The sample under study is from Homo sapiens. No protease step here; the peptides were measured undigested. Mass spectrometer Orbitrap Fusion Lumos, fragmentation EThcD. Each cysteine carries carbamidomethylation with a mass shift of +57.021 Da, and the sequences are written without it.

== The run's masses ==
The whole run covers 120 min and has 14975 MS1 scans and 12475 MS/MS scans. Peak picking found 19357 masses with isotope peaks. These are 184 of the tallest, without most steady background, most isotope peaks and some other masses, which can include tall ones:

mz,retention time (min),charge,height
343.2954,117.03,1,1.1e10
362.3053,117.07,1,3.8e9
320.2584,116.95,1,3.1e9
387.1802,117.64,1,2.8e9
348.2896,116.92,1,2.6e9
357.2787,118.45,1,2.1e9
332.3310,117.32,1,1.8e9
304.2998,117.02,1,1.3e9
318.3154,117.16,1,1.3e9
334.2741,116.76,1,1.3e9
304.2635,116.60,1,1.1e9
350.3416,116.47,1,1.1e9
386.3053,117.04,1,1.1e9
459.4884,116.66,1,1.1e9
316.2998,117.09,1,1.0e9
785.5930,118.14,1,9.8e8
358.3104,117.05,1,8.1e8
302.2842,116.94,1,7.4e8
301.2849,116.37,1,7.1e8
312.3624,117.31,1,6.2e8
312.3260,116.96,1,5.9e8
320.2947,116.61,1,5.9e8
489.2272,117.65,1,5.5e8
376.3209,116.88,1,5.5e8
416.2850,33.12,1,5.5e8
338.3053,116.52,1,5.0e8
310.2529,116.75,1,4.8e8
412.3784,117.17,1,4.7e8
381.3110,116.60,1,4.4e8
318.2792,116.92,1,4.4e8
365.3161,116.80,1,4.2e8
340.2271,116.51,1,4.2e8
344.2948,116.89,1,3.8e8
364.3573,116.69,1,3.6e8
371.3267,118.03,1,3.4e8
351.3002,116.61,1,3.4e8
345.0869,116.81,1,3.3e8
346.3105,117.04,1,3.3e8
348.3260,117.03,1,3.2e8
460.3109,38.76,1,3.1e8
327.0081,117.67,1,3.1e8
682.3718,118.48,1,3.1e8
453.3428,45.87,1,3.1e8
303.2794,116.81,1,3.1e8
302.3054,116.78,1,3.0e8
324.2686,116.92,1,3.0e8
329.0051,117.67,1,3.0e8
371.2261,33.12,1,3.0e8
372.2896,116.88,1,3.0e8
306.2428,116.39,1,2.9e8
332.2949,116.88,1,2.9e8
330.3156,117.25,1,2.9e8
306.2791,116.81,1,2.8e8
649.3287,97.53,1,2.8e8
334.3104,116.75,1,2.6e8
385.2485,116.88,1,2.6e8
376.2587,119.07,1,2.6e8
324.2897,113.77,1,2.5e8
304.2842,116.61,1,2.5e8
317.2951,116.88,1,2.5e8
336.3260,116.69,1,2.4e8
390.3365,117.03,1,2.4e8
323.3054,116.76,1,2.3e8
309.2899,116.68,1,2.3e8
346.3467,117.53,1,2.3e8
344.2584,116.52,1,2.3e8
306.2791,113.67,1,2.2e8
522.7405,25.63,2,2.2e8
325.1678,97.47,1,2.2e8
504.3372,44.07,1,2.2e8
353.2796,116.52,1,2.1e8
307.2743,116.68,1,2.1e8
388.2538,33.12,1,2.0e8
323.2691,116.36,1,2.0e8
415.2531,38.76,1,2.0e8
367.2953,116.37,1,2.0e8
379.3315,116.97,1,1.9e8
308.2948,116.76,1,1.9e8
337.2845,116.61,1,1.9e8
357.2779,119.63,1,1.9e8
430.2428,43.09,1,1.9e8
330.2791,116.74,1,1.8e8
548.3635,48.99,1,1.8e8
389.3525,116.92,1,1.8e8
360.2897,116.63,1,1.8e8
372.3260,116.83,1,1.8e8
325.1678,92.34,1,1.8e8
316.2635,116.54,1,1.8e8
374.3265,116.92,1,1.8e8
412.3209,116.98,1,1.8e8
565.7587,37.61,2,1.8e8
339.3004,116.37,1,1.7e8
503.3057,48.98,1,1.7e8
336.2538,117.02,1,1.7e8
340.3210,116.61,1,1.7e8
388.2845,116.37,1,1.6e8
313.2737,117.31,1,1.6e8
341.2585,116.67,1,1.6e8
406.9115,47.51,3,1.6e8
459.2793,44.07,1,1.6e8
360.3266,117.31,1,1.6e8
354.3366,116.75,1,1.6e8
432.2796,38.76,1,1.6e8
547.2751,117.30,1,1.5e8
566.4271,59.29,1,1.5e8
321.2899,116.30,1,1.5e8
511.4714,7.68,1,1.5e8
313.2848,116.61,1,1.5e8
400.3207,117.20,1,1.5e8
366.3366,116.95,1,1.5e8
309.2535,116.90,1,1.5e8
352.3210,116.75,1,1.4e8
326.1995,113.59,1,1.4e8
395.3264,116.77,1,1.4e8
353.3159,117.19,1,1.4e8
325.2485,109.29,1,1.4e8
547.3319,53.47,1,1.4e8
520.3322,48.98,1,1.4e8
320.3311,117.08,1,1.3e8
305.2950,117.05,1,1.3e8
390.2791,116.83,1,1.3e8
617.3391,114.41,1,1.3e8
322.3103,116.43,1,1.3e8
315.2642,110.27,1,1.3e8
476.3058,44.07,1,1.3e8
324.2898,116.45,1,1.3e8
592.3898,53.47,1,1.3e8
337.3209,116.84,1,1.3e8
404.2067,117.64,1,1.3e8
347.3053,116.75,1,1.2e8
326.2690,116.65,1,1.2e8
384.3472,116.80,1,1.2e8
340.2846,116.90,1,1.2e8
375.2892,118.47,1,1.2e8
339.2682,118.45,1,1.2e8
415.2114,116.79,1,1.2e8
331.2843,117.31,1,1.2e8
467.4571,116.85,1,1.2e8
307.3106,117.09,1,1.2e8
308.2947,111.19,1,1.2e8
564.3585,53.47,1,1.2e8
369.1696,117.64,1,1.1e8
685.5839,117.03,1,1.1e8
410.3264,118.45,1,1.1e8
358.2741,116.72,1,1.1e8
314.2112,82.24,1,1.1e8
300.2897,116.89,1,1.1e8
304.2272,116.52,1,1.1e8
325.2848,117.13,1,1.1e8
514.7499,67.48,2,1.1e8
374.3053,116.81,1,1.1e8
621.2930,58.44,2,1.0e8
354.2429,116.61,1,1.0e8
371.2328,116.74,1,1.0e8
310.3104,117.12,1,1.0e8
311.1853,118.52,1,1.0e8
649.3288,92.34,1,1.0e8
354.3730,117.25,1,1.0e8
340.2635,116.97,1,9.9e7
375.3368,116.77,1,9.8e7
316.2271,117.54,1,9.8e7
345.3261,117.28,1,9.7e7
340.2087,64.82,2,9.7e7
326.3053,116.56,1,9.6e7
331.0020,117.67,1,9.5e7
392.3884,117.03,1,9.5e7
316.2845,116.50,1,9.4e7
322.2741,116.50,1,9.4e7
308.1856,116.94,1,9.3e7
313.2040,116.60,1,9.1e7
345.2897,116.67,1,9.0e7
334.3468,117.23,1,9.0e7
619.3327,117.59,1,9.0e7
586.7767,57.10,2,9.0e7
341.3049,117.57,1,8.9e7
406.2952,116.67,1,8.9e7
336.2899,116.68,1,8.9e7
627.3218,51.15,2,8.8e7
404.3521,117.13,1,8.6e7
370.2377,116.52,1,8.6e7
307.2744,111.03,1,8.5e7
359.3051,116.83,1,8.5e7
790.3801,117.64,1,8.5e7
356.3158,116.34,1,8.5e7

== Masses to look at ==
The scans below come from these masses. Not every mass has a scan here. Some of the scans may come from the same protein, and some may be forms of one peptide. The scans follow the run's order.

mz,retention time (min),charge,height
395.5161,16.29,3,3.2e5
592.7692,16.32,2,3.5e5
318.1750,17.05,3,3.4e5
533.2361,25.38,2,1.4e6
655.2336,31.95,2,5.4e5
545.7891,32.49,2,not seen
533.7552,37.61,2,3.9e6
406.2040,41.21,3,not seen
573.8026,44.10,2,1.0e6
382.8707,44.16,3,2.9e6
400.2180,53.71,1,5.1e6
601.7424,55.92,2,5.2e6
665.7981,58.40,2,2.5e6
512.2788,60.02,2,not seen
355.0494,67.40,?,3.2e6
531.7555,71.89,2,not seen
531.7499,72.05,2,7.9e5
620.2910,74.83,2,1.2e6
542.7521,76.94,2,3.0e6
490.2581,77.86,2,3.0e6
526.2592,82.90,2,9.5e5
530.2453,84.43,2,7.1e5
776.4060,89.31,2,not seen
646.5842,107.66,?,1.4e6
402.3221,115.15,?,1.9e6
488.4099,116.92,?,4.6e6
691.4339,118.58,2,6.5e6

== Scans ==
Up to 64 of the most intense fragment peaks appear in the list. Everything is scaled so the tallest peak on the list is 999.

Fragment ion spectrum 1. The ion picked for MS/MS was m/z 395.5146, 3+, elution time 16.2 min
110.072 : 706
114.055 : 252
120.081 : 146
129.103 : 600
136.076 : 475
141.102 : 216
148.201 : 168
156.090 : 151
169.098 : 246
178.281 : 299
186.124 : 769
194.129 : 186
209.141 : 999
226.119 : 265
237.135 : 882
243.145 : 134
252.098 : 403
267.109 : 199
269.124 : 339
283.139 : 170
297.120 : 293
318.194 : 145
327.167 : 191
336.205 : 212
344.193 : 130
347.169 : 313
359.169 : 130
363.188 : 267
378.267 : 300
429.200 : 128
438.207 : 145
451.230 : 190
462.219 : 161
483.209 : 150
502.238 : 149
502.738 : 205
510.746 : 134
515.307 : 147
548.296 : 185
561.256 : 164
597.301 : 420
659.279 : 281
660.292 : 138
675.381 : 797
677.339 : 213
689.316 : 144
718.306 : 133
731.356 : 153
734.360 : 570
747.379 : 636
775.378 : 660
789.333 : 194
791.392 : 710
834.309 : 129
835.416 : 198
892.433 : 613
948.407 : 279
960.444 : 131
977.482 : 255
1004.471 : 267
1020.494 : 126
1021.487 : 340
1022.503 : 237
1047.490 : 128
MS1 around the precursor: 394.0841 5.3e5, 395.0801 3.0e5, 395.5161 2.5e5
Ion assignments: immonium H at 110.072 | immonium Y at 136.076 | a2 at 209.141 | b4²⁺ at 226.119 | b2 at 237.135 | b3-H2O at 318.194 | b3 at 336.205 | b6²⁺ at 359.169 | b8-H2O²⁺ at 429.200 | b8²⁺ at 438.207 | b4 at 451.230 | b9²⁺ at 502.238 | c9²⁺ at 510.746 | c5 at 597.301 | c6 at 734.360 | c7 at 835.416 | c8 at 892.433 | y8 at 948.407 | c9 at 1020.494 | y9 at 1047.490
Shortlist:
* HVVDEHTGQY	99%
From: Jouberin (AHI1, Q8N157)

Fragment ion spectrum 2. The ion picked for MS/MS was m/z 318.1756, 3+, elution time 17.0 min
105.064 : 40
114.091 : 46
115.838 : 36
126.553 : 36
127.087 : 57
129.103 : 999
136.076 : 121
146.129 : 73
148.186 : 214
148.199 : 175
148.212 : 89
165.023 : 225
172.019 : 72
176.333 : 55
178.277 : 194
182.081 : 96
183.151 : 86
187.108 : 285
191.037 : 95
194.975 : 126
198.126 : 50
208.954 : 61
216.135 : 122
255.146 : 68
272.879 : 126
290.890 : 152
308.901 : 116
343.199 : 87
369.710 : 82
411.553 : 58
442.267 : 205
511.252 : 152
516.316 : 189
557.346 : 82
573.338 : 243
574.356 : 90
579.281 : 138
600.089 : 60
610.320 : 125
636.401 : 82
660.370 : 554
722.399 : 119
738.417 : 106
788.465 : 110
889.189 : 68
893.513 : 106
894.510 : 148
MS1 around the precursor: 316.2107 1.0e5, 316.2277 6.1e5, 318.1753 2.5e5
Ion assignments: immonium Y at 136.076 | y1 at 182.081 | a2 at 187.108 | b3 at 343.199 | y7²⁺ at 369.710 | b4 at 442.267 | y5 at 511.252 | c5 at 516.316 | c6 at 573.338 | y6 at 610.320 | c7 at 660.370 | z7 at 722.399 | y7 at 738.417 | c8 at 788.465
Shortlist:
* DVKVGGSKY	99%
From: DDB1- and CUL4-associated factor 4 (DCAF4, Q8WV16)

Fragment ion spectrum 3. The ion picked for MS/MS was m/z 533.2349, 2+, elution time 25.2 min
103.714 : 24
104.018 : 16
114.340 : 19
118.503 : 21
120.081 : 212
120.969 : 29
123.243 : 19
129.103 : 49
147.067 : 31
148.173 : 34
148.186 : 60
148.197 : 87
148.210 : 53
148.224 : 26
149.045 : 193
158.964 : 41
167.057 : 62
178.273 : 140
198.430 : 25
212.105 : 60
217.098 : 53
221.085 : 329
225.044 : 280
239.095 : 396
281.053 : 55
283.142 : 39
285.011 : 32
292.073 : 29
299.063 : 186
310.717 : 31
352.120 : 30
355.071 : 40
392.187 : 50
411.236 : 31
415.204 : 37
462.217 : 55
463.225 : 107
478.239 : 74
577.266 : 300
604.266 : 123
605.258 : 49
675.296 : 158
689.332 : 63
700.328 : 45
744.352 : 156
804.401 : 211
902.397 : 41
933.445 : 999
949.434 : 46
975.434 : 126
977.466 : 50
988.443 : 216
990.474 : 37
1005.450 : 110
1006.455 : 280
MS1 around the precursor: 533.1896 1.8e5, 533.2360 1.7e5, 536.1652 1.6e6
Ion assignments: immonium F at 120.081 | PNA internal at 283.142 | z3+H at 392.187 | PNAK internal at 411.236 | z4 at 462.217 | z4+H at 463.225 | y4 at 478.239 | z5+H at 577.266 | c5-H at 604.266 | c5 at 605.258 | c6-H at 675.296 | y6 at 689.332 | c7 at 804.401 | z8 at 902.397 | c8 at 933.445
Shortlist:
* FNDPNAKEM	80%
From: Zinc finger RNA-binding protein (ZFR, Q96KR1), if the peptide is right

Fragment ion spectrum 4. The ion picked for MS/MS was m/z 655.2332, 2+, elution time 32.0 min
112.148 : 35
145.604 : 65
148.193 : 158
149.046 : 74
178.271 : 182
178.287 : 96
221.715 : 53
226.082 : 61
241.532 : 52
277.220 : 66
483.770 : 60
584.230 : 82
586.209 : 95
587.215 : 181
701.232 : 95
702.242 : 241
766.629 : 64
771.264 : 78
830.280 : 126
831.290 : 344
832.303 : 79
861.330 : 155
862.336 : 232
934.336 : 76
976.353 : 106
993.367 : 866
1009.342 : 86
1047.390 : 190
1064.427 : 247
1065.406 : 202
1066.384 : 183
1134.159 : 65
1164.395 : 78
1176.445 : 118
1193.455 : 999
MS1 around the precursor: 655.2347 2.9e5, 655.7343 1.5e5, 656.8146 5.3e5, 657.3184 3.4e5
Ion assignments: b2-H2O at 226.082 | z5 at 586.209 | z5+H at 587.215 | z6 at 701.232 | z6+H at 702.242 | z7 at 830.280 | z7+H at 831.290 | c7-H at 861.330 | c7 at 862.336 | b8 at 976.353 | c8 at 993.367 | y8 at 1009.342 | b9 at 1047.390 | c9 at 1064.427 | y9 at 1066.384 | z10 at 1164.395 | b10 at 1176.445 | c10 at 1193.455
Shortlist:
* (+42.01)-SNGYEDHMAED	99%
From: ELAV-like protein 1 (ELAVL1, Q15717)

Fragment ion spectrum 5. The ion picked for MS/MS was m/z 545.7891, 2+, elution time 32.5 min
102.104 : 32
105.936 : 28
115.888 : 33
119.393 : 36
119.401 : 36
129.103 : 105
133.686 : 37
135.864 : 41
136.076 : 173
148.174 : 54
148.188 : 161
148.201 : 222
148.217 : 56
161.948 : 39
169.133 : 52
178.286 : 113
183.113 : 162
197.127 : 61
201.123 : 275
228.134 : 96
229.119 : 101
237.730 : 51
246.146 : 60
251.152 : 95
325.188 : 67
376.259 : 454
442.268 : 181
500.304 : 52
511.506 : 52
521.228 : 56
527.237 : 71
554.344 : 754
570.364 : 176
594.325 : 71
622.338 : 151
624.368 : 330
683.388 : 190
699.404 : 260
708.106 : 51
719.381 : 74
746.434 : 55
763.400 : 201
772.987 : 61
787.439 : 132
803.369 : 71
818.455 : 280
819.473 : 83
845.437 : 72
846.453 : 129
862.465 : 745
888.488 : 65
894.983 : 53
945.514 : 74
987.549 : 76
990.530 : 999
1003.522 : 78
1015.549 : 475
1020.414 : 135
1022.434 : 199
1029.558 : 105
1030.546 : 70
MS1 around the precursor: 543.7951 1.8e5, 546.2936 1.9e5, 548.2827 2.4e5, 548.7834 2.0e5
Ion assignments: immonium Y at 136.076 | PV-CO internal at 169.133 | PV internal at 197.127 | a2 at 201.123 | y2-H2O at 228.134 | b2 at 229.119 | y2 at 246.146 | PVQ internal at 325.188 | y4 at 442.268 | b4 at 521.228 | z5 at 554.344 | y5 at 570.364 | z6 at 683.388 | y6 at 699.404 | c6 at 763.400 | b7 at 845.437 | z7 at 846.453 | y7 at 862.465 | z8 at 945.514 | c8 at 990.530
Shortlist:
* EVYEKPVQV	90%
From: E3 ubiquitin-protein ligase RNF114 (RNF114, Q9Y508)

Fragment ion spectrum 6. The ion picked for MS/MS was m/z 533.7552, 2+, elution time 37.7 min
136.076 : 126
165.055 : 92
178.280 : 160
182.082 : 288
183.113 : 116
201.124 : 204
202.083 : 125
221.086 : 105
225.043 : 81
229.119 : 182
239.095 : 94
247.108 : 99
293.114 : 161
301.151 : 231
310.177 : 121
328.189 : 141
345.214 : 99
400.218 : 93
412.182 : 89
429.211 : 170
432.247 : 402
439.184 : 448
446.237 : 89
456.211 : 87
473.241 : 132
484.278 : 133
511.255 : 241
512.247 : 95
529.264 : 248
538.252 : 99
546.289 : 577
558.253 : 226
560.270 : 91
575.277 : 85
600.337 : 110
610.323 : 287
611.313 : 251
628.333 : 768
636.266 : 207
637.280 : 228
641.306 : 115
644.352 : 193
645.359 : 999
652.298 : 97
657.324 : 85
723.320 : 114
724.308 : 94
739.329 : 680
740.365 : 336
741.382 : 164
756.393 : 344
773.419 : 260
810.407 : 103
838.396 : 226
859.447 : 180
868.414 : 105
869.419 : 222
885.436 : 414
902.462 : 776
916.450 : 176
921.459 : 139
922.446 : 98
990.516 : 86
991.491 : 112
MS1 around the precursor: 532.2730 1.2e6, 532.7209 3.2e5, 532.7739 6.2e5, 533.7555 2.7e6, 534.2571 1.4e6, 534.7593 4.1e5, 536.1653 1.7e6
Ion assignments: immonium Y at 136.076 | y1 at 182.082 | a2 at 201.124 | SN internal at 202.083 | b2 at 229.119 | y2-H2O at 293.114 | VSN internal at 301.151 | b3-H2O at 310.177 | b3 at 328.189 | c3 at 345.214 | VVSN internal at 400.218 | SNVQ internal at 429.211 | c4 at 432.247 | y3 at 439.184 | b5-H2O at 511.255 | b5 at 529.264 | y4 at 538.252 | c5 at 546.289 | a6 at 600.337 | b6-H2O at 610.323 | b6 at 628.333 | c6-H at 644.352 | c6 at 645.359 | y5 at 652.298 | y6 at 739.329 | b7 at 756.393 | c7 at 773.419 | y7 at 838.396 | b8-NH3 at 868.414 | b8 at 885.436 | c8 at 902.462
Shortlist:
* EVVSNVQEY	99%
From: Coenzyme Q-binding protein COQ10 homolog A, mitochondrial (COQ10A, Q96MF6)

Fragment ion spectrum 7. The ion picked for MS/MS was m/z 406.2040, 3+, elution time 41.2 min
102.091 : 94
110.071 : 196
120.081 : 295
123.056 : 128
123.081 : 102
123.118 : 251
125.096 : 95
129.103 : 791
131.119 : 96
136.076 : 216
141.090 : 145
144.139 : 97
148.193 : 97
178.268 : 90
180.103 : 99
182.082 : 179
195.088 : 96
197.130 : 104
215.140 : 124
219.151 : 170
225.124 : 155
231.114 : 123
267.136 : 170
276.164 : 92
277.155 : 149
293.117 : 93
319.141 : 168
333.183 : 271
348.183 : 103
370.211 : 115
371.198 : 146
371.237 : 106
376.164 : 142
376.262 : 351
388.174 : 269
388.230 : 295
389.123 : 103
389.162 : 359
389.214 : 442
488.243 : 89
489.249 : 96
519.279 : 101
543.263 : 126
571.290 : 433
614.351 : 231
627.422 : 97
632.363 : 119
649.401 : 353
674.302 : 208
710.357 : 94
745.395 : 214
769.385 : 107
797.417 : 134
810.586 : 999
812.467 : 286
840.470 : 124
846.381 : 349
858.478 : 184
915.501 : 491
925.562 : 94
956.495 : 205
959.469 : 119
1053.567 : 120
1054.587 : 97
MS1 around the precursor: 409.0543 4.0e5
Ion assignments: immonium H at 110.071 | immonium Y at 136.076 | y1 at 182.082 | a2 at 215.140 | b2-H2O at 225.124 | y2 at 319.141 | y3 at 376.164 | y4 at 489.249 | c5 at 614.351 | b6-H2O at 710.357 | c6 at 745.395 | y7 at 846.381 | c7 at 858.478 | c8 at 915.501 | z8+H at 959.469
Shortlist:
* EIKPEMIGHY	99%
From: Small ribosomal subunit protein uS19 (RPS15, P62841)

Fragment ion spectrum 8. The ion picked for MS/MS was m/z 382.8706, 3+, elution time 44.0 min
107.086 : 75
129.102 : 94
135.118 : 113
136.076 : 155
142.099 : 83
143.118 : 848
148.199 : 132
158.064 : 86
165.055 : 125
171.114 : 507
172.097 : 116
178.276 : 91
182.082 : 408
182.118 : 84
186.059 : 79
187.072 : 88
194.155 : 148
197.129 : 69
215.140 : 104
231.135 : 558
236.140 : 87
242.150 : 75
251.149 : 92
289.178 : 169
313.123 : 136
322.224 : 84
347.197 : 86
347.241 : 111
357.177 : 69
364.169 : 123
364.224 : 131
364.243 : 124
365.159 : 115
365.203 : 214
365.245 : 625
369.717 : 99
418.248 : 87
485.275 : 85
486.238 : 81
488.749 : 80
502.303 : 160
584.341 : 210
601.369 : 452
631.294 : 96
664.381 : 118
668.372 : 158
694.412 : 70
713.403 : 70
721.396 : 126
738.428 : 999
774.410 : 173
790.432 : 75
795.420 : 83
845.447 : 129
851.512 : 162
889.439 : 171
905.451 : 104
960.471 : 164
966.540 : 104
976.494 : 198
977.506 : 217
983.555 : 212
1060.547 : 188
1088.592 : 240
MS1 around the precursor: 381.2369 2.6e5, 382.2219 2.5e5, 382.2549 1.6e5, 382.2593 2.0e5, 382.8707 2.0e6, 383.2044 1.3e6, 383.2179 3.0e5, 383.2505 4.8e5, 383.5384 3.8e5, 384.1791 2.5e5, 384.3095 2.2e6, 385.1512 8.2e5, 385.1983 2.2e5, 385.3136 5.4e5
Ion assignments: immonium Y at 136.076 | a2 at 143.118 | b2 at 171.114 | y1 at 182.082 | AD internal at 187.072 | b3 at 242.150 | HL internal at 251.149 | y2 at 313.123 | b4 at 357.177 | c7²⁺ at 369.717 | b5 at 485.275 | y8²⁺ at 488.749 | c5 at 502.303 | b6 at 584.341 | c6 at 601.369 | b7 at 721.396 | c7 at 738.428 | z6 at 774.410 | y6 at 790.432 | c8 at 851.512 | z7 at 889.439 | y7 at 905.451 | z8 at 960.471 | y8 at 976.494 | y8 M+1 at 977.506 | z9+H at 1060.547
Shortlist:
* AVADKVHLMY	99%
From: E3 ubiquitin/ISG15 ligase TRIM25 (TRIM25, Q14258)

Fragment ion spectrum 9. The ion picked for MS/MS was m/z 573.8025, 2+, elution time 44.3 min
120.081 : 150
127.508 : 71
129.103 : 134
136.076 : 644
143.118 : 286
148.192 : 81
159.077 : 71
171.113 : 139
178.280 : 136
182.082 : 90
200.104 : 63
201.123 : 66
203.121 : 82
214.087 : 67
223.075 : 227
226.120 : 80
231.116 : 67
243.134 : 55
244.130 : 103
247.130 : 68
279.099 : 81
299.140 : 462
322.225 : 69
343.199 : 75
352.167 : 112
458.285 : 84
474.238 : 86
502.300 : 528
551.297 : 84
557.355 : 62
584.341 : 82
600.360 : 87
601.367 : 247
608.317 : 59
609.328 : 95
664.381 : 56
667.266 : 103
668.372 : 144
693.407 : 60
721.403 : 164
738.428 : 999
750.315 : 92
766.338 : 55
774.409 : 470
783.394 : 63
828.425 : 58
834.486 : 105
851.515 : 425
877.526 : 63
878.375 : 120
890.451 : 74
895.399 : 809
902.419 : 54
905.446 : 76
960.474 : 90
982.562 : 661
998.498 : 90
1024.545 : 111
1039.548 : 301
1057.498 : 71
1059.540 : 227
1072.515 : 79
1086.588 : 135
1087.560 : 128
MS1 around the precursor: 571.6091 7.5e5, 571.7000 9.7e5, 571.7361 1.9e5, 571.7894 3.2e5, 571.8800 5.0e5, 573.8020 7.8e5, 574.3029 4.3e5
The same neutral mass as scan 8, at another charge and at about the same time. Recurring here: that scan's b7, c5, c6, c7, c8, y1, z6 and z8.
Ion assignments: immonium Y at 136.076 | a2 at 143.118 | b2 at 171.113 | y1 at 182.082 | DK internal at 244.130 | DKV internal at 343.199 | c5 at 502.300 | b6 at 584.341 | c6-H at 600.360 | c6 at 601.367 | a7 at 693.407 | b7 at 721.403 | c7 at 738.428 | z6 at 774.409 | b8 at 834.486 | c8 at 851.515 | z7+H at 890.451 | z8 at 960.474 | c9 at 982.562 | z9 at 1059.540
Shortlist:
* AVADKVHLMY	99%
From: E3 ubiquitin/ISG15 ligase TRIM25 (TRIM25, Q14258)

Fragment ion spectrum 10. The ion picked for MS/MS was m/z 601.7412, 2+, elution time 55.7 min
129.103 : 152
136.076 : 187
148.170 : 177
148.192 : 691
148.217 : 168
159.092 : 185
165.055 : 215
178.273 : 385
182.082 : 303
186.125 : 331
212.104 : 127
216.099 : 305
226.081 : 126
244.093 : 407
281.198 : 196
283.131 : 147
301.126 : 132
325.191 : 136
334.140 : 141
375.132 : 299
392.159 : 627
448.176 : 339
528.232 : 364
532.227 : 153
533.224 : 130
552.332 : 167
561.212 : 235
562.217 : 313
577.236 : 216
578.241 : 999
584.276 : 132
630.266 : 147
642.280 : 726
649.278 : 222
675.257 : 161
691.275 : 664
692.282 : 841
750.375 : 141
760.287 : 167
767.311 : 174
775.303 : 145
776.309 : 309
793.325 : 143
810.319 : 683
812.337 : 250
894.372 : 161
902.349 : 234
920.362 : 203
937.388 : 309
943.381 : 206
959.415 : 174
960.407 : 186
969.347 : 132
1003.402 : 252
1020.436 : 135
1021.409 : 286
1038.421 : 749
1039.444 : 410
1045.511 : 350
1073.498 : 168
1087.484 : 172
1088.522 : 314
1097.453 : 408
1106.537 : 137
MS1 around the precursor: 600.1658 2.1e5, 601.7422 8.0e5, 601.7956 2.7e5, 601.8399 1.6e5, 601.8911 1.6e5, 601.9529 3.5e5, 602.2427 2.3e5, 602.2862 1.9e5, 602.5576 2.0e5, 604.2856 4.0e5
Ion assignments: immonium Y at 136.076 | immonium W at 159.092 | y1 at 182.082 | a2 at 216.099 | b2-H2O at 226.081 | b2 at 244.093 | y2 at 283.131 | b3 at 375.132 | c3 at 392.159 | y5 at 528.232 | b4 at 561.212 | c4-H at 577.236 | c4 at 578.241 | y6 at 642.280 | b5 at 675.257 | c5-H at 691.275 | c5 at 692.282 | b6 at 776.309 | c6 at 793.325 | z7 at 812.337 | b8-H2O at 902.349 | b8 at 920.362 | c8 at 937.388 | z8 at 943.381 | b9-H2O at 1003.402 | b9 at 1021.409 | c9 at 1038.421
Shortlist:
* ENMWNTGSTY	99%
From: Histone-arginine methyltransferase CARM1 (CARM1, Q86X55)

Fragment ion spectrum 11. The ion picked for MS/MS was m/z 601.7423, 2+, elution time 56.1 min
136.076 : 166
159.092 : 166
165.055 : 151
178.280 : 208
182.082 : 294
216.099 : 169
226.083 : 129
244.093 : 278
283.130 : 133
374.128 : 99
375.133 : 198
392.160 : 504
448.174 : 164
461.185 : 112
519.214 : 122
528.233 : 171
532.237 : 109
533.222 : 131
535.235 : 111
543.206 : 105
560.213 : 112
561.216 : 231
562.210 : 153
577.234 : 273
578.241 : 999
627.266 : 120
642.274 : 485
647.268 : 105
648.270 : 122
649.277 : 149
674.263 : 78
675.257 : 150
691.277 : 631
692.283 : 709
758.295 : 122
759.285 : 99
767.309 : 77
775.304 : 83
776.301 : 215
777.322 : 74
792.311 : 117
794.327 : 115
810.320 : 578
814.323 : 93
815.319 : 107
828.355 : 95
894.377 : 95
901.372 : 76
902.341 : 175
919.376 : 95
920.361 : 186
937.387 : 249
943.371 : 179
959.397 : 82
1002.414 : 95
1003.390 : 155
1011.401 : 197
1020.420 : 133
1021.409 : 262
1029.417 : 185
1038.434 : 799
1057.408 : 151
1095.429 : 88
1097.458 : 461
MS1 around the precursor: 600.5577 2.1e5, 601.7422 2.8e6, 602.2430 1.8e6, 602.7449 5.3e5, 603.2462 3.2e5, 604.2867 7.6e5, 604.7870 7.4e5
The same precursor as scan 10 and at about the same time. Shared peaks include that scan's c5, c8, c9, y1, y2, y5, y6 and z8.
Ion assignments: immonium Y at 136.076 | immonium W at 159.092 | y1 at 182.082 | a2 at 216.099 | b2-H2O at 226.083 | b2 at 244.093 | y2 at 283.130 | b3 at 375.133 | c3 at 392.160 | y5 at 528.233 | a4 at 533.222 | b4-H2O at 543.206 | b4 at 561.216 | c4-H at 577.234 | c4 at 578.241 | z6+H at 627.266 | y6 at 642.274 | b5 at 675.257 | c5-H at 691.277 | c5 at 692.283 | b6-H2O at 758.295 | b6-NH3 at 759.285 | b6 at 776.301 | b7-H2O at 815.319 | y7 at 828.355 | b8-H2O at 902.341 | b8 at 920.361 | c8 at 937.387 | z8 at 943.371 | y8 at 959.397 | b9-H2O at 1003.390 | b9 at 1021.409 | c9 at 1038.434
Shortlist:
* ENMWNTGSTY	99%
From: Histone-arginine methyltransferase CARM1 (CARM1, Q86X55)

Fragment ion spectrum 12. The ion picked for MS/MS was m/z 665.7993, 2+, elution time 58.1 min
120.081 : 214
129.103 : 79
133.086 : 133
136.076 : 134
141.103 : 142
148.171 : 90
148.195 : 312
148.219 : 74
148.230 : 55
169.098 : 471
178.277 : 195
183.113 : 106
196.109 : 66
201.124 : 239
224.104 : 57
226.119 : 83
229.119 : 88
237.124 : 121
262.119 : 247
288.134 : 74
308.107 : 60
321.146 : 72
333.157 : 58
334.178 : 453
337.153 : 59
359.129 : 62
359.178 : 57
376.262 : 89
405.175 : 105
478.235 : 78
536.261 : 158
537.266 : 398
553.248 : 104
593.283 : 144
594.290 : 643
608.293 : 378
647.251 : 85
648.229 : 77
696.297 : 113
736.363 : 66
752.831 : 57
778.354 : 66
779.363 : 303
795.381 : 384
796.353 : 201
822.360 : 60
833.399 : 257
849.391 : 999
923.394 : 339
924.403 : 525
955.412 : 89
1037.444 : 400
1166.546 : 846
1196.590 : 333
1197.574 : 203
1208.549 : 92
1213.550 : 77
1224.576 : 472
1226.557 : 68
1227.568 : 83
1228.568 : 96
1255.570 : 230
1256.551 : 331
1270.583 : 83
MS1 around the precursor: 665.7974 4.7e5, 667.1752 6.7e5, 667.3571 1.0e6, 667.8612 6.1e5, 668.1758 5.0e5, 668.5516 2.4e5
Ion assignments: immonium F at 120.081 | immonium Y at 136.076 | a2 at 201.124 | b2 at 229.119 | z4 at 536.261 | z4+H at 537.266 | c4 at 553.248 | z5 at 593.283 | z5+H at 594.290 | y6-NH3 at 778.354 | z6 at 779.363 | y6 at 795.381 | c6 at 796.353 | c7-H at 923.394 | c7 at 924.403 | y7 at 955.412 | c8-H at 1037.444 | c9 at 1166.546
Shortlist:
* EVFCWGQNKY	99%
From: Probable E3 ubiquitin-protein ligase HERC4 (HERC4, Q5GLZ8)

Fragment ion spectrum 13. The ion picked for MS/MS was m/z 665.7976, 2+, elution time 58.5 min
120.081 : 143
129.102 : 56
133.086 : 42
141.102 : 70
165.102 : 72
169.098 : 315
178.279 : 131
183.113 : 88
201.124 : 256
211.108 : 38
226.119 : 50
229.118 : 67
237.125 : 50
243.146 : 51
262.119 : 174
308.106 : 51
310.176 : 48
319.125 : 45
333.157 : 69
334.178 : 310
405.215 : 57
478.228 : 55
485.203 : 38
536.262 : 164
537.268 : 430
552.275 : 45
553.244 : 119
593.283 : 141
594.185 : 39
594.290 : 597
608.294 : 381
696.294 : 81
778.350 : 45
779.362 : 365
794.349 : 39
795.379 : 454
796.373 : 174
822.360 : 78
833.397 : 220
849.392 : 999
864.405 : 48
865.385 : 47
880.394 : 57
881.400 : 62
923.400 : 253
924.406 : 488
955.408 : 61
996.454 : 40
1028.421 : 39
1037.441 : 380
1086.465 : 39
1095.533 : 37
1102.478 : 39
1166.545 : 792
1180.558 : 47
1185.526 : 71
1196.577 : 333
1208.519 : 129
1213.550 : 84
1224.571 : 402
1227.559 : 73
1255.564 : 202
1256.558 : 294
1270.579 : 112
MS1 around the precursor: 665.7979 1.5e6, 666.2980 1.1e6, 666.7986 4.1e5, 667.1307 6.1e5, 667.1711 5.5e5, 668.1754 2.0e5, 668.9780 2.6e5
Same precursor as scan 12 and at about the same time. The peaks in common include that scan's c4, c7, c9, y6, y7, z4, z5 and z6.
Ion assignments: immonium F at 120.081 | a2 at 201.124 | b2-H2O at 211.108 | b2 at 229.118 | y2 at 310.176 | z4 at 536.262 | z4+H at 537.268 | y4 at 552.275 | c4 at 553.244 | z5 at 593.283 | z5+H at 594.290 | y6-NH3 at 778.350 | z6 at 779.362 | y6 at 795.379 | c7-H at 923.400 | c7 at 924.406 | y7 at 955.408 | c8-H at 1037.441 | z8 at 1086.465 | y8 at 1102.478 | c9 at 1166.545 | z9 at 1185.526
Shortlist:
* EVFCWGQNKY	99%
From: Probable E3 ubiquitin-protein ligase HERC4 (HERC4, Q5GLZ8)

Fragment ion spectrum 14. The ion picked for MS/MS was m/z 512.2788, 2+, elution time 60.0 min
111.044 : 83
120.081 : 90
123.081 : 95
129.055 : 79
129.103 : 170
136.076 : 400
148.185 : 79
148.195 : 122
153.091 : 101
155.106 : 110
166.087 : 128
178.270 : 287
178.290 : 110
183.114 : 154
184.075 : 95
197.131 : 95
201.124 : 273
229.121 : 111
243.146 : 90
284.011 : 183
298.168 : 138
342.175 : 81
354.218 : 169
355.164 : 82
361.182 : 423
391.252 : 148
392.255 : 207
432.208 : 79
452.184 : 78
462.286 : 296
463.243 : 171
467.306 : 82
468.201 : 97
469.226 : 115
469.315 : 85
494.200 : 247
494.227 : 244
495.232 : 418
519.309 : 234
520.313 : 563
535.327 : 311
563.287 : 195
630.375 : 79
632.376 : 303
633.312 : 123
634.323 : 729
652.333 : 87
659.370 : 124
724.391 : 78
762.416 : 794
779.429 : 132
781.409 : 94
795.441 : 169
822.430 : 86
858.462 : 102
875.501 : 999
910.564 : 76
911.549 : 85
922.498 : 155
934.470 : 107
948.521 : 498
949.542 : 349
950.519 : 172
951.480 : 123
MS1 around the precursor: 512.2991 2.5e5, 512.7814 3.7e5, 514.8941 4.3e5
Ion assignments: immonium F at 120.081 | immonium Y at 136.076 | y1 at 166.087 | a2 at 201.124 | b2 at 229.121 | PGAK internal at 354.218 | z3 at 391.252 | z3+H at 392.255 | z4 at 462.286 | z5 at 519.309 | z5+H at 520.313 | y5 at 535.327 | c5 at 563.287 | y6 at 632.376 | c6-H at 633.312 | c6 at 634.323 | c7 at 762.416 | z7 at 779.429 | y7 at 795.441 | b8 at 858.462 | c8 at 875.501
Shortlist:
* EVYPGAKLF	99%
From: Ribosome biogenesis protein BMS1 homolog (BMS1, Q14692)

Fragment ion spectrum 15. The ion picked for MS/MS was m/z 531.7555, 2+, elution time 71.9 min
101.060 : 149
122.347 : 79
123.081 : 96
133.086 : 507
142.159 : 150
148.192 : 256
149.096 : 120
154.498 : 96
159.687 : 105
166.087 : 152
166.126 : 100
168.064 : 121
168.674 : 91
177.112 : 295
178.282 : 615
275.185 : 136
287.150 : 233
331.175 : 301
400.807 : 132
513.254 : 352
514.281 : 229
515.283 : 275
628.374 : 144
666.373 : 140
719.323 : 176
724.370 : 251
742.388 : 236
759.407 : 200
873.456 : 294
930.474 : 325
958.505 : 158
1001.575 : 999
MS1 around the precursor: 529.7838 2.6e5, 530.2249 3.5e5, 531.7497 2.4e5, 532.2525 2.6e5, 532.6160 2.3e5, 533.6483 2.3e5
Ion assignments: PLMNG internal at 513.254 | c5 at 515.283 | c6 at 628.374 | y7 at 719.323 | b7-H2O at 724.370 | b7 at 742.388 | c7 at 759.407 | c8 at 873.456 | c9 at 930.474
Shortlist:
* ETIGPLMNGM	90%
From: DnaJ homolog subfamily C member 13 (DNAJC13, O75165)

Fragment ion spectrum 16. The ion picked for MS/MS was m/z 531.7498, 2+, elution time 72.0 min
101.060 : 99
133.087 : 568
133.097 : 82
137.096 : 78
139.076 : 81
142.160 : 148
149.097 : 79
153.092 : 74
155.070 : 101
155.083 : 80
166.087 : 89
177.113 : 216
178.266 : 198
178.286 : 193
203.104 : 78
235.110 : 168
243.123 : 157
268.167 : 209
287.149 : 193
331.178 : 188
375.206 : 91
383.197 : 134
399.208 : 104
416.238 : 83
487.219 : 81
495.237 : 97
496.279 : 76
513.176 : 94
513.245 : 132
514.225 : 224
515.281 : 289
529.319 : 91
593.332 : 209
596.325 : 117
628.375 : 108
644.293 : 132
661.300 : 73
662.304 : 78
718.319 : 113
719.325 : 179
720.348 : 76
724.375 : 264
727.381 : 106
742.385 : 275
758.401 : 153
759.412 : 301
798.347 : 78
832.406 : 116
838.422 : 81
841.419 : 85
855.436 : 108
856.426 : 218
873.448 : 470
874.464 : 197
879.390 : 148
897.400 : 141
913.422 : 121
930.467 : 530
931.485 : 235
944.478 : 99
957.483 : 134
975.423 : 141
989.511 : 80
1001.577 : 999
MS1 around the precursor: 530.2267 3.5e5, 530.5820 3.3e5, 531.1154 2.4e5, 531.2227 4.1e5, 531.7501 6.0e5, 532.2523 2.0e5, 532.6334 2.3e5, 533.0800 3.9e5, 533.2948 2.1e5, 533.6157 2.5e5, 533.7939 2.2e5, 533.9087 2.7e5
The same precursor as scan 15 and at about the same time. Recurring here: that scan's b7, c5, c6, c7, c8, c9 and y7.
Ion assignments: a2 at 203.104 | IGP internal at 268.167 | b4-H2O at 383.197 | GPLM internal at 399.208 | c5 at 515.281 | b6-H2O at 593.332 | c6 at 628.375 | y6 at 662.304 | y7 at 719.325 | b7-H2O at 724.375 | b7 at 742.385 | c7-H at 758.401 | c7 at 759.412 | y8 at 832.406 | b8-H2O at 838.422 | b8 at 856.426 | c8 at 873.448 | c9 at 930.467
Shortlist:
* ETIGPLMNGM	99%
From: DnaJ homolog subfamily C member 13 (DNAJC13, O75165)

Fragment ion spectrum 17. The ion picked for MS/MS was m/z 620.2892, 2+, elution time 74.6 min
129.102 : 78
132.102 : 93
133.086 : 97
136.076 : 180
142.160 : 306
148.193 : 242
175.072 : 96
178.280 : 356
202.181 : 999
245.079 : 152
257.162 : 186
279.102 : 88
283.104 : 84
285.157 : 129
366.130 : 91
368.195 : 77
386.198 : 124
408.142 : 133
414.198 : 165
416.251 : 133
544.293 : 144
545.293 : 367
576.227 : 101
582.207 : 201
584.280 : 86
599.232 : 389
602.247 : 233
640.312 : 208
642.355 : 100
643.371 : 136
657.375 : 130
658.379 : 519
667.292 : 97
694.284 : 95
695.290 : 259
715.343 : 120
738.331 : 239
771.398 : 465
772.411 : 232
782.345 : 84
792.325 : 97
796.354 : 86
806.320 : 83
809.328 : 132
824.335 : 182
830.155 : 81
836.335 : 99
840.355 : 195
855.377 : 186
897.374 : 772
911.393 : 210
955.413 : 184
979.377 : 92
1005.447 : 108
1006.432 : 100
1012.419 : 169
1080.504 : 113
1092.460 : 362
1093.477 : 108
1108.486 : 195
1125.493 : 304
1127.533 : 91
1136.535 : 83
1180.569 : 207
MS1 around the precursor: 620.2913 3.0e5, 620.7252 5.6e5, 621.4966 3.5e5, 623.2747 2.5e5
Ion assignments: y1 at 132.102 | immonium Y at 136.076 | b2 at 175.072 | GGGL internal at 285.157 | SYD internal at 366.130 | YDE internal at 408.142 | y5 at 416.251 | y6 at 545.293 | b5 at 582.207 | c5 at 599.232 | z7 at 642.355 | z7+H at 643.371 | y7 at 658.379 | a6 at 667.292 | b6 at 695.290 | z8 at 771.398 | z8+H at 772.411 | b7-H2O at 806.320 | b7 at 824.335 | c7-H at 840.355 | c8-H at 897.374 | c9 at 955.413 | c10 at 1012.419 | b11 at 1108.486 | c11 at 1125.493 | z11 at 1136.535
Shortlist:
* SSYDEIEGGGLL	99%
From: Protein transport protein Sec24A (SEC24A, O95486)

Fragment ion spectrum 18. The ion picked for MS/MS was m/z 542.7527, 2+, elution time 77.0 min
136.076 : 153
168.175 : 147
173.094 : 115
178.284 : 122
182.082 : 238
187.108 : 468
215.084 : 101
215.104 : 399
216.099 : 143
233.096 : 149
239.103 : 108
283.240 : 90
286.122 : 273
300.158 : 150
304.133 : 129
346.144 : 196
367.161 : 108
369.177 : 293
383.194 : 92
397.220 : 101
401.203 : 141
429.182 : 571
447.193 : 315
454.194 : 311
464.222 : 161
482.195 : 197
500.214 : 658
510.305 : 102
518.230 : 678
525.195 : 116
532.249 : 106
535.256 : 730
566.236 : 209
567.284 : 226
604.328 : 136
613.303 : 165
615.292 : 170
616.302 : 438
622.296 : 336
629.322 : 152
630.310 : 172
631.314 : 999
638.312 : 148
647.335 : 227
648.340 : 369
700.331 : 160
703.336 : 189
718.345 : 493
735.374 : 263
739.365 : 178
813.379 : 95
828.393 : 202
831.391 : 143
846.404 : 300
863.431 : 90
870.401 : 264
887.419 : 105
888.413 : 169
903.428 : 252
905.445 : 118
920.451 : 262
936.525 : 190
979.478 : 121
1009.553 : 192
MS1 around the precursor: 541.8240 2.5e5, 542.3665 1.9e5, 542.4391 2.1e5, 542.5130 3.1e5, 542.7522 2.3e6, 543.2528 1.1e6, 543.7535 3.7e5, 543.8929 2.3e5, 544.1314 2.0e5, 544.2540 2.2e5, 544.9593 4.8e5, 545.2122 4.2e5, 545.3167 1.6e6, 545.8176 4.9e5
Ion assignments: immonium Y at 136.076 | TA internal at 173.094 | y1 at 182.082 | a2 at 187.108 | MT-H2O internal at 215.084 | b2 at 215.104 | SQ internal at 216.099 | MT internal at 233.096 | y2 at 239.103 | MTA-H2O internal at 286.122 | MTA internal at 304.133 | b3 at 346.144 | y3 at 367.161 | b4-H2O at 429.182 | b4 at 447.193 | y4 at 454.194 | c4 at 464.222 | b5-H2O at 500.214 | b5 at 518.230 | c5 at 535.256 | y5 at 567.284 | b6-H2O at 613.303 | z6 at 622.296 | b6 at 631.314 | y6 at 638.312 | c6-H at 647.335 | c6 at 648.340 | b7-H2O at 700.331 | b7 at 718.345 | c7 at 735.374 | y7 at 739.365 | b8-H2O at 828.393 | b8 at 846.404 | c8 at 863.431 | y8 at 870.401 | b9 at 903.428 | c9 at 920.451
Shortlist:
* DVMTALSQGY	99%
From: Tyrosine-protein kinase Lyn (LYN, P07948)

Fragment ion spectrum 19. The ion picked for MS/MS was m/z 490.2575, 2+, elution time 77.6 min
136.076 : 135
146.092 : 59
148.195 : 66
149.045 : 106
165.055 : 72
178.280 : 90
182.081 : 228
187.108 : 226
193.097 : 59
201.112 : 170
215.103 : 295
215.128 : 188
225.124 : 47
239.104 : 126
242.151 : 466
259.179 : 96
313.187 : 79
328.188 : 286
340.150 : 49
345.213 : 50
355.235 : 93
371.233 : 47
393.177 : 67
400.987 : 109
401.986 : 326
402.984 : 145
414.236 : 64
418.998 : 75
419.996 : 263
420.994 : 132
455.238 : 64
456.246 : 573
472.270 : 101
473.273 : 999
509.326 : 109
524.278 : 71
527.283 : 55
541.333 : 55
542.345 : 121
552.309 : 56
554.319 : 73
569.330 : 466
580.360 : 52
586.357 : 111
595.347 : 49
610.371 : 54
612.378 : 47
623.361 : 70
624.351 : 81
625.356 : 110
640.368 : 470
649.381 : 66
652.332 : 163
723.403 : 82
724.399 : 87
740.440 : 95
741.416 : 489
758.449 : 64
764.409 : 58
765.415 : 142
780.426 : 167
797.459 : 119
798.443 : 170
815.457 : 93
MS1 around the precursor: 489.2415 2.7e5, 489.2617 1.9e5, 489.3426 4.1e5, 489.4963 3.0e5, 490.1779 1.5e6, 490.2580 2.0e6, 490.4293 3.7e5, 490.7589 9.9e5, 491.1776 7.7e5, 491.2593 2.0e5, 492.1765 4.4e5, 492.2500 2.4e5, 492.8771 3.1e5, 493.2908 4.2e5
Ion assignments: immonium Y at 136.076 | y1 at 182.081 | a2 at 187.108 | b2 at 215.103 | y2 at 239.104 | IQ internal at 242.151 | QLA internal at 313.187 | b3 at 328.188 | y3 at 340.150 | c3 at 345.213 | IQL internal at 355.235 | y4-H2O at 393.177 | QLAT internal at 414.236 | b4 at 456.246 | c4 at 473.273 | y5 at 524.278 | a5 at 541.333 | b5-NH3 at 552.309 | b5 at 569.330 | c5 at 586.357 | b6 at 640.368 | y6 at 652.332 | b7-H2O at 723.403 | b7 at 741.416 | c7 at 758.449 | y7 at 765.415 | b8-H2O at 780.426 | b8 at 798.443 | c8 at 815.457
Shortlist:
* DVIQLATGY	99%
From: Phospholipid phosphatase-related protein type 3 (PLPPR3, Q6T4P5)

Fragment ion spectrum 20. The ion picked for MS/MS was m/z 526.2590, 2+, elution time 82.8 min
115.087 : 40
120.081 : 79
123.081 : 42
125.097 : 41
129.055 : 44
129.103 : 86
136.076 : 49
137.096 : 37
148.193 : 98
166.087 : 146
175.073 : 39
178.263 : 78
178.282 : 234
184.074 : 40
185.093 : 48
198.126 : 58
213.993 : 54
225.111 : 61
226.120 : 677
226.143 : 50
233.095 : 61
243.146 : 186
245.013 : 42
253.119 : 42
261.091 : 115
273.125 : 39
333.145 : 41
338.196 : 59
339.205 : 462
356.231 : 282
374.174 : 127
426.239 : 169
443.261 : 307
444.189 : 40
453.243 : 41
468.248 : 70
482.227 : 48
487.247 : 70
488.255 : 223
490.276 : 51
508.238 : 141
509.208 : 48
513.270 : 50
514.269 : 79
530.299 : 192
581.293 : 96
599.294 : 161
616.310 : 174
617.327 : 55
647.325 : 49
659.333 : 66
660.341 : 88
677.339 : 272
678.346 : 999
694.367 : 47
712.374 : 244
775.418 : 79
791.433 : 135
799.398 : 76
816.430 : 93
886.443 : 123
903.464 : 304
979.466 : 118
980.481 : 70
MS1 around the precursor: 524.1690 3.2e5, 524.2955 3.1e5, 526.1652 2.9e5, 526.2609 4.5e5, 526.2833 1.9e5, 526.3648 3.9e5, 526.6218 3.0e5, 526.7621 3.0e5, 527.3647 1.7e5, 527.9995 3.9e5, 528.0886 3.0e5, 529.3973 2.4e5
Ion assignments: immonium F at 120.081 | y1 at 166.087 | SS internal at 175.073 | PQ-CO internal at 198.126 | PQ internal at 226.120 | a2 at 233.095 | y2 at 253.119 | b2 at 261.091 | IPQ internal at 339.205 | b3 at 374.174 | PQIS internal at 426.239 | y4 at 453.243 | c4-H at 487.247 | c4 at 488.255 | PQISS internal at 513.270 | y5 at 581.293 | b5 at 599.294 | c5 at 616.310 | y6-H2O at 660.341 | y6 at 678.346 | b6-H2O at 694.367 | b6 at 712.374 | z7 at 775.418 | y7 at 791.433 | b7 at 799.398 | c7 at 816.430 | b8 at 886.443 | c8 at 903.464
Shortlist:
* EMIPQISSF	99%
From: Fibrinogen silencer-binding protein (FSBP, O95073)

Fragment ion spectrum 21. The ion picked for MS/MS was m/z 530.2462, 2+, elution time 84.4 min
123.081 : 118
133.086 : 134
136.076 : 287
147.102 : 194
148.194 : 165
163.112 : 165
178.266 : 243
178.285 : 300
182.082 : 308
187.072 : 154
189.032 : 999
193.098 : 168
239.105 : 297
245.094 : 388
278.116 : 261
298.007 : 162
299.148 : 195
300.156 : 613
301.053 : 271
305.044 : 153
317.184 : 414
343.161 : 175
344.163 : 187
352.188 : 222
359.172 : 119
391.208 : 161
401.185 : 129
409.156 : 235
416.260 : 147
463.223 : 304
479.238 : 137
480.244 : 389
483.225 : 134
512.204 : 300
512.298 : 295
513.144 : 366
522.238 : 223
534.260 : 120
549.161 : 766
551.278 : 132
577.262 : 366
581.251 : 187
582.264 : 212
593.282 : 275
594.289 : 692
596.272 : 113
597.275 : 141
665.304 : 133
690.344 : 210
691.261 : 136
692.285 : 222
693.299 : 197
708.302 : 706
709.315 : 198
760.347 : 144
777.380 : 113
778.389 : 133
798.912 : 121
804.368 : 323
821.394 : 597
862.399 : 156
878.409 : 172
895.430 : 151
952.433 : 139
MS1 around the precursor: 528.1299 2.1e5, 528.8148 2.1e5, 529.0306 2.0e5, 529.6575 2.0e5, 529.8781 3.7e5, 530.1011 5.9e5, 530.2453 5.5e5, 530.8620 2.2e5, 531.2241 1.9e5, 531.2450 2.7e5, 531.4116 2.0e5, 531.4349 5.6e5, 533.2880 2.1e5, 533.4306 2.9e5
Ion assignments: immonium Y at 136.076 | y1 at 182.082 | b2 at 187.072 | y2 at 239.105 | YN internal at 278.116 | b3 at 300.156 | c3 at 317.184 | y3 at 352.188 | YNM internal at 409.156 | b4 at 463.223 | c4-H at 479.238 | c4 at 480.244 | y4 at 483.225 | IYNM internal at 522.238 | b5 at 577.262 | z5 at 581.251 | z5+H at 582.264 | c5-H at 593.282 | c5 at 594.289 | y5 at 597.275 | b6 at 708.302 | y6 at 760.347 | b7-NH3 at 804.368 | b7 at 821.394 | b8 at 878.409 | c8 at 895.430
Shortlist:
* DAIYNMIGY	99%
From: Endothelin-converting enzyme 1 (ECE1, P42892)

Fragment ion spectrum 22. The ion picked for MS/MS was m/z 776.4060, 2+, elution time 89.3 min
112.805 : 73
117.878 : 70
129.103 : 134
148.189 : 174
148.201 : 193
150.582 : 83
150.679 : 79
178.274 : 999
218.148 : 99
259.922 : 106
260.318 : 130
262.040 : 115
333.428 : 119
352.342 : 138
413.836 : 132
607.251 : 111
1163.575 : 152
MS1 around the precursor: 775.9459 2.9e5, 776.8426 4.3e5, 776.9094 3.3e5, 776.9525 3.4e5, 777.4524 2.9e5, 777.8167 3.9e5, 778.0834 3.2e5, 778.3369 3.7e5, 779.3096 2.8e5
Ion assignments: no ion series assigned
Shortlist: unassigned

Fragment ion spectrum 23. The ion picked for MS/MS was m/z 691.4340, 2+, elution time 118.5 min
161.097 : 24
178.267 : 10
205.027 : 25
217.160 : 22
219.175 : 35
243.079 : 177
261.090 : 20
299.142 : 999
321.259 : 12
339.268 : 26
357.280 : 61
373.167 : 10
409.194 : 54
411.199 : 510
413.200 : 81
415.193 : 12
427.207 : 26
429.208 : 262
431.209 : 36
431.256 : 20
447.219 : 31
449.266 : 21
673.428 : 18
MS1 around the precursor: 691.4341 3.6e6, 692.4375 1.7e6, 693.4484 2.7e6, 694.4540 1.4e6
Ion assignments: no ion series assigned
Shortlist: unassigned

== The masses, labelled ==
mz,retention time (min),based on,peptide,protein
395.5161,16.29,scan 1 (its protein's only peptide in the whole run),HVVDEHTGQY,AHI1 (rests on one peptide)
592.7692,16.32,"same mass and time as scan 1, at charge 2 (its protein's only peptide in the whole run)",HVVDEHTGQY,AHI1 (rests on one peptide)
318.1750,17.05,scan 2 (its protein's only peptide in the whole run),DVKVGGSKY,DCAF4 (rests on one peptide)
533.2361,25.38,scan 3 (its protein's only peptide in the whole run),FNDPNAKEM (uncertain),"ZFR, if the peptide is right (rests on one peptide)"
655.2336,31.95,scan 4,(+42.01)-SNGYEDHMAED,ELAVL1
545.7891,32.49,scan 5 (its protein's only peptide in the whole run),EVYEKPVQV,RNF114 (rests on one peptide)
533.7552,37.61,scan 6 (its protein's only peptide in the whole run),EVVSNVQEY,COQ10A (rests on one peptide)
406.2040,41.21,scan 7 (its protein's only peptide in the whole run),EIKPEMIGHY,RPS15 (rests on one peptide)
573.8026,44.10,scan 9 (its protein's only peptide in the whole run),AVADKVHLMY,TRIM25 (rests on one peptide)
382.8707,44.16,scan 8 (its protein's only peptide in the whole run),AVADKVHLMY,TRIM25 (rests on one peptide)
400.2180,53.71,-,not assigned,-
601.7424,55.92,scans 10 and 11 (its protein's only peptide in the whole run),ENMWNTGSTY,CARM1 (rests on one peptide)
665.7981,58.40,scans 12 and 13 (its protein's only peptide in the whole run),EVFCWGQNKY,HERC4 (rests on one peptide)
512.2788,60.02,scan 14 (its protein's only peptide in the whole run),EVYPGAKLF,BMS1 (rests on one peptide)
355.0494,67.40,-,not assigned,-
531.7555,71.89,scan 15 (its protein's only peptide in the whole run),ETIGPLMNGM,DNAJC13 (rests on one peptide)
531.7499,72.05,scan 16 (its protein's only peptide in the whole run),ETIGPLMNGM,DNAJC13 (rests on one peptide)
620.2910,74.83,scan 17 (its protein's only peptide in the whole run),SSYDEIEGGGLL,SEC24A (rests on one peptide)
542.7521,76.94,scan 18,DVMTALSQGY,LYN
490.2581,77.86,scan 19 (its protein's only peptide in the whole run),DVIQLATGY,PLPPR3 (rests on one peptide)
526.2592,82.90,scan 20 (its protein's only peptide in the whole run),EMIPQISSF,FSBP (rests on one peptide)
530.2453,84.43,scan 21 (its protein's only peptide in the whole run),DAIYNMIGY,ECE1 (rests on one peptide)
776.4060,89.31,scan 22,not assigned,-
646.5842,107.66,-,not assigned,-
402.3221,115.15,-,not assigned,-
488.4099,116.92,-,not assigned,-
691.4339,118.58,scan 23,not assigned,-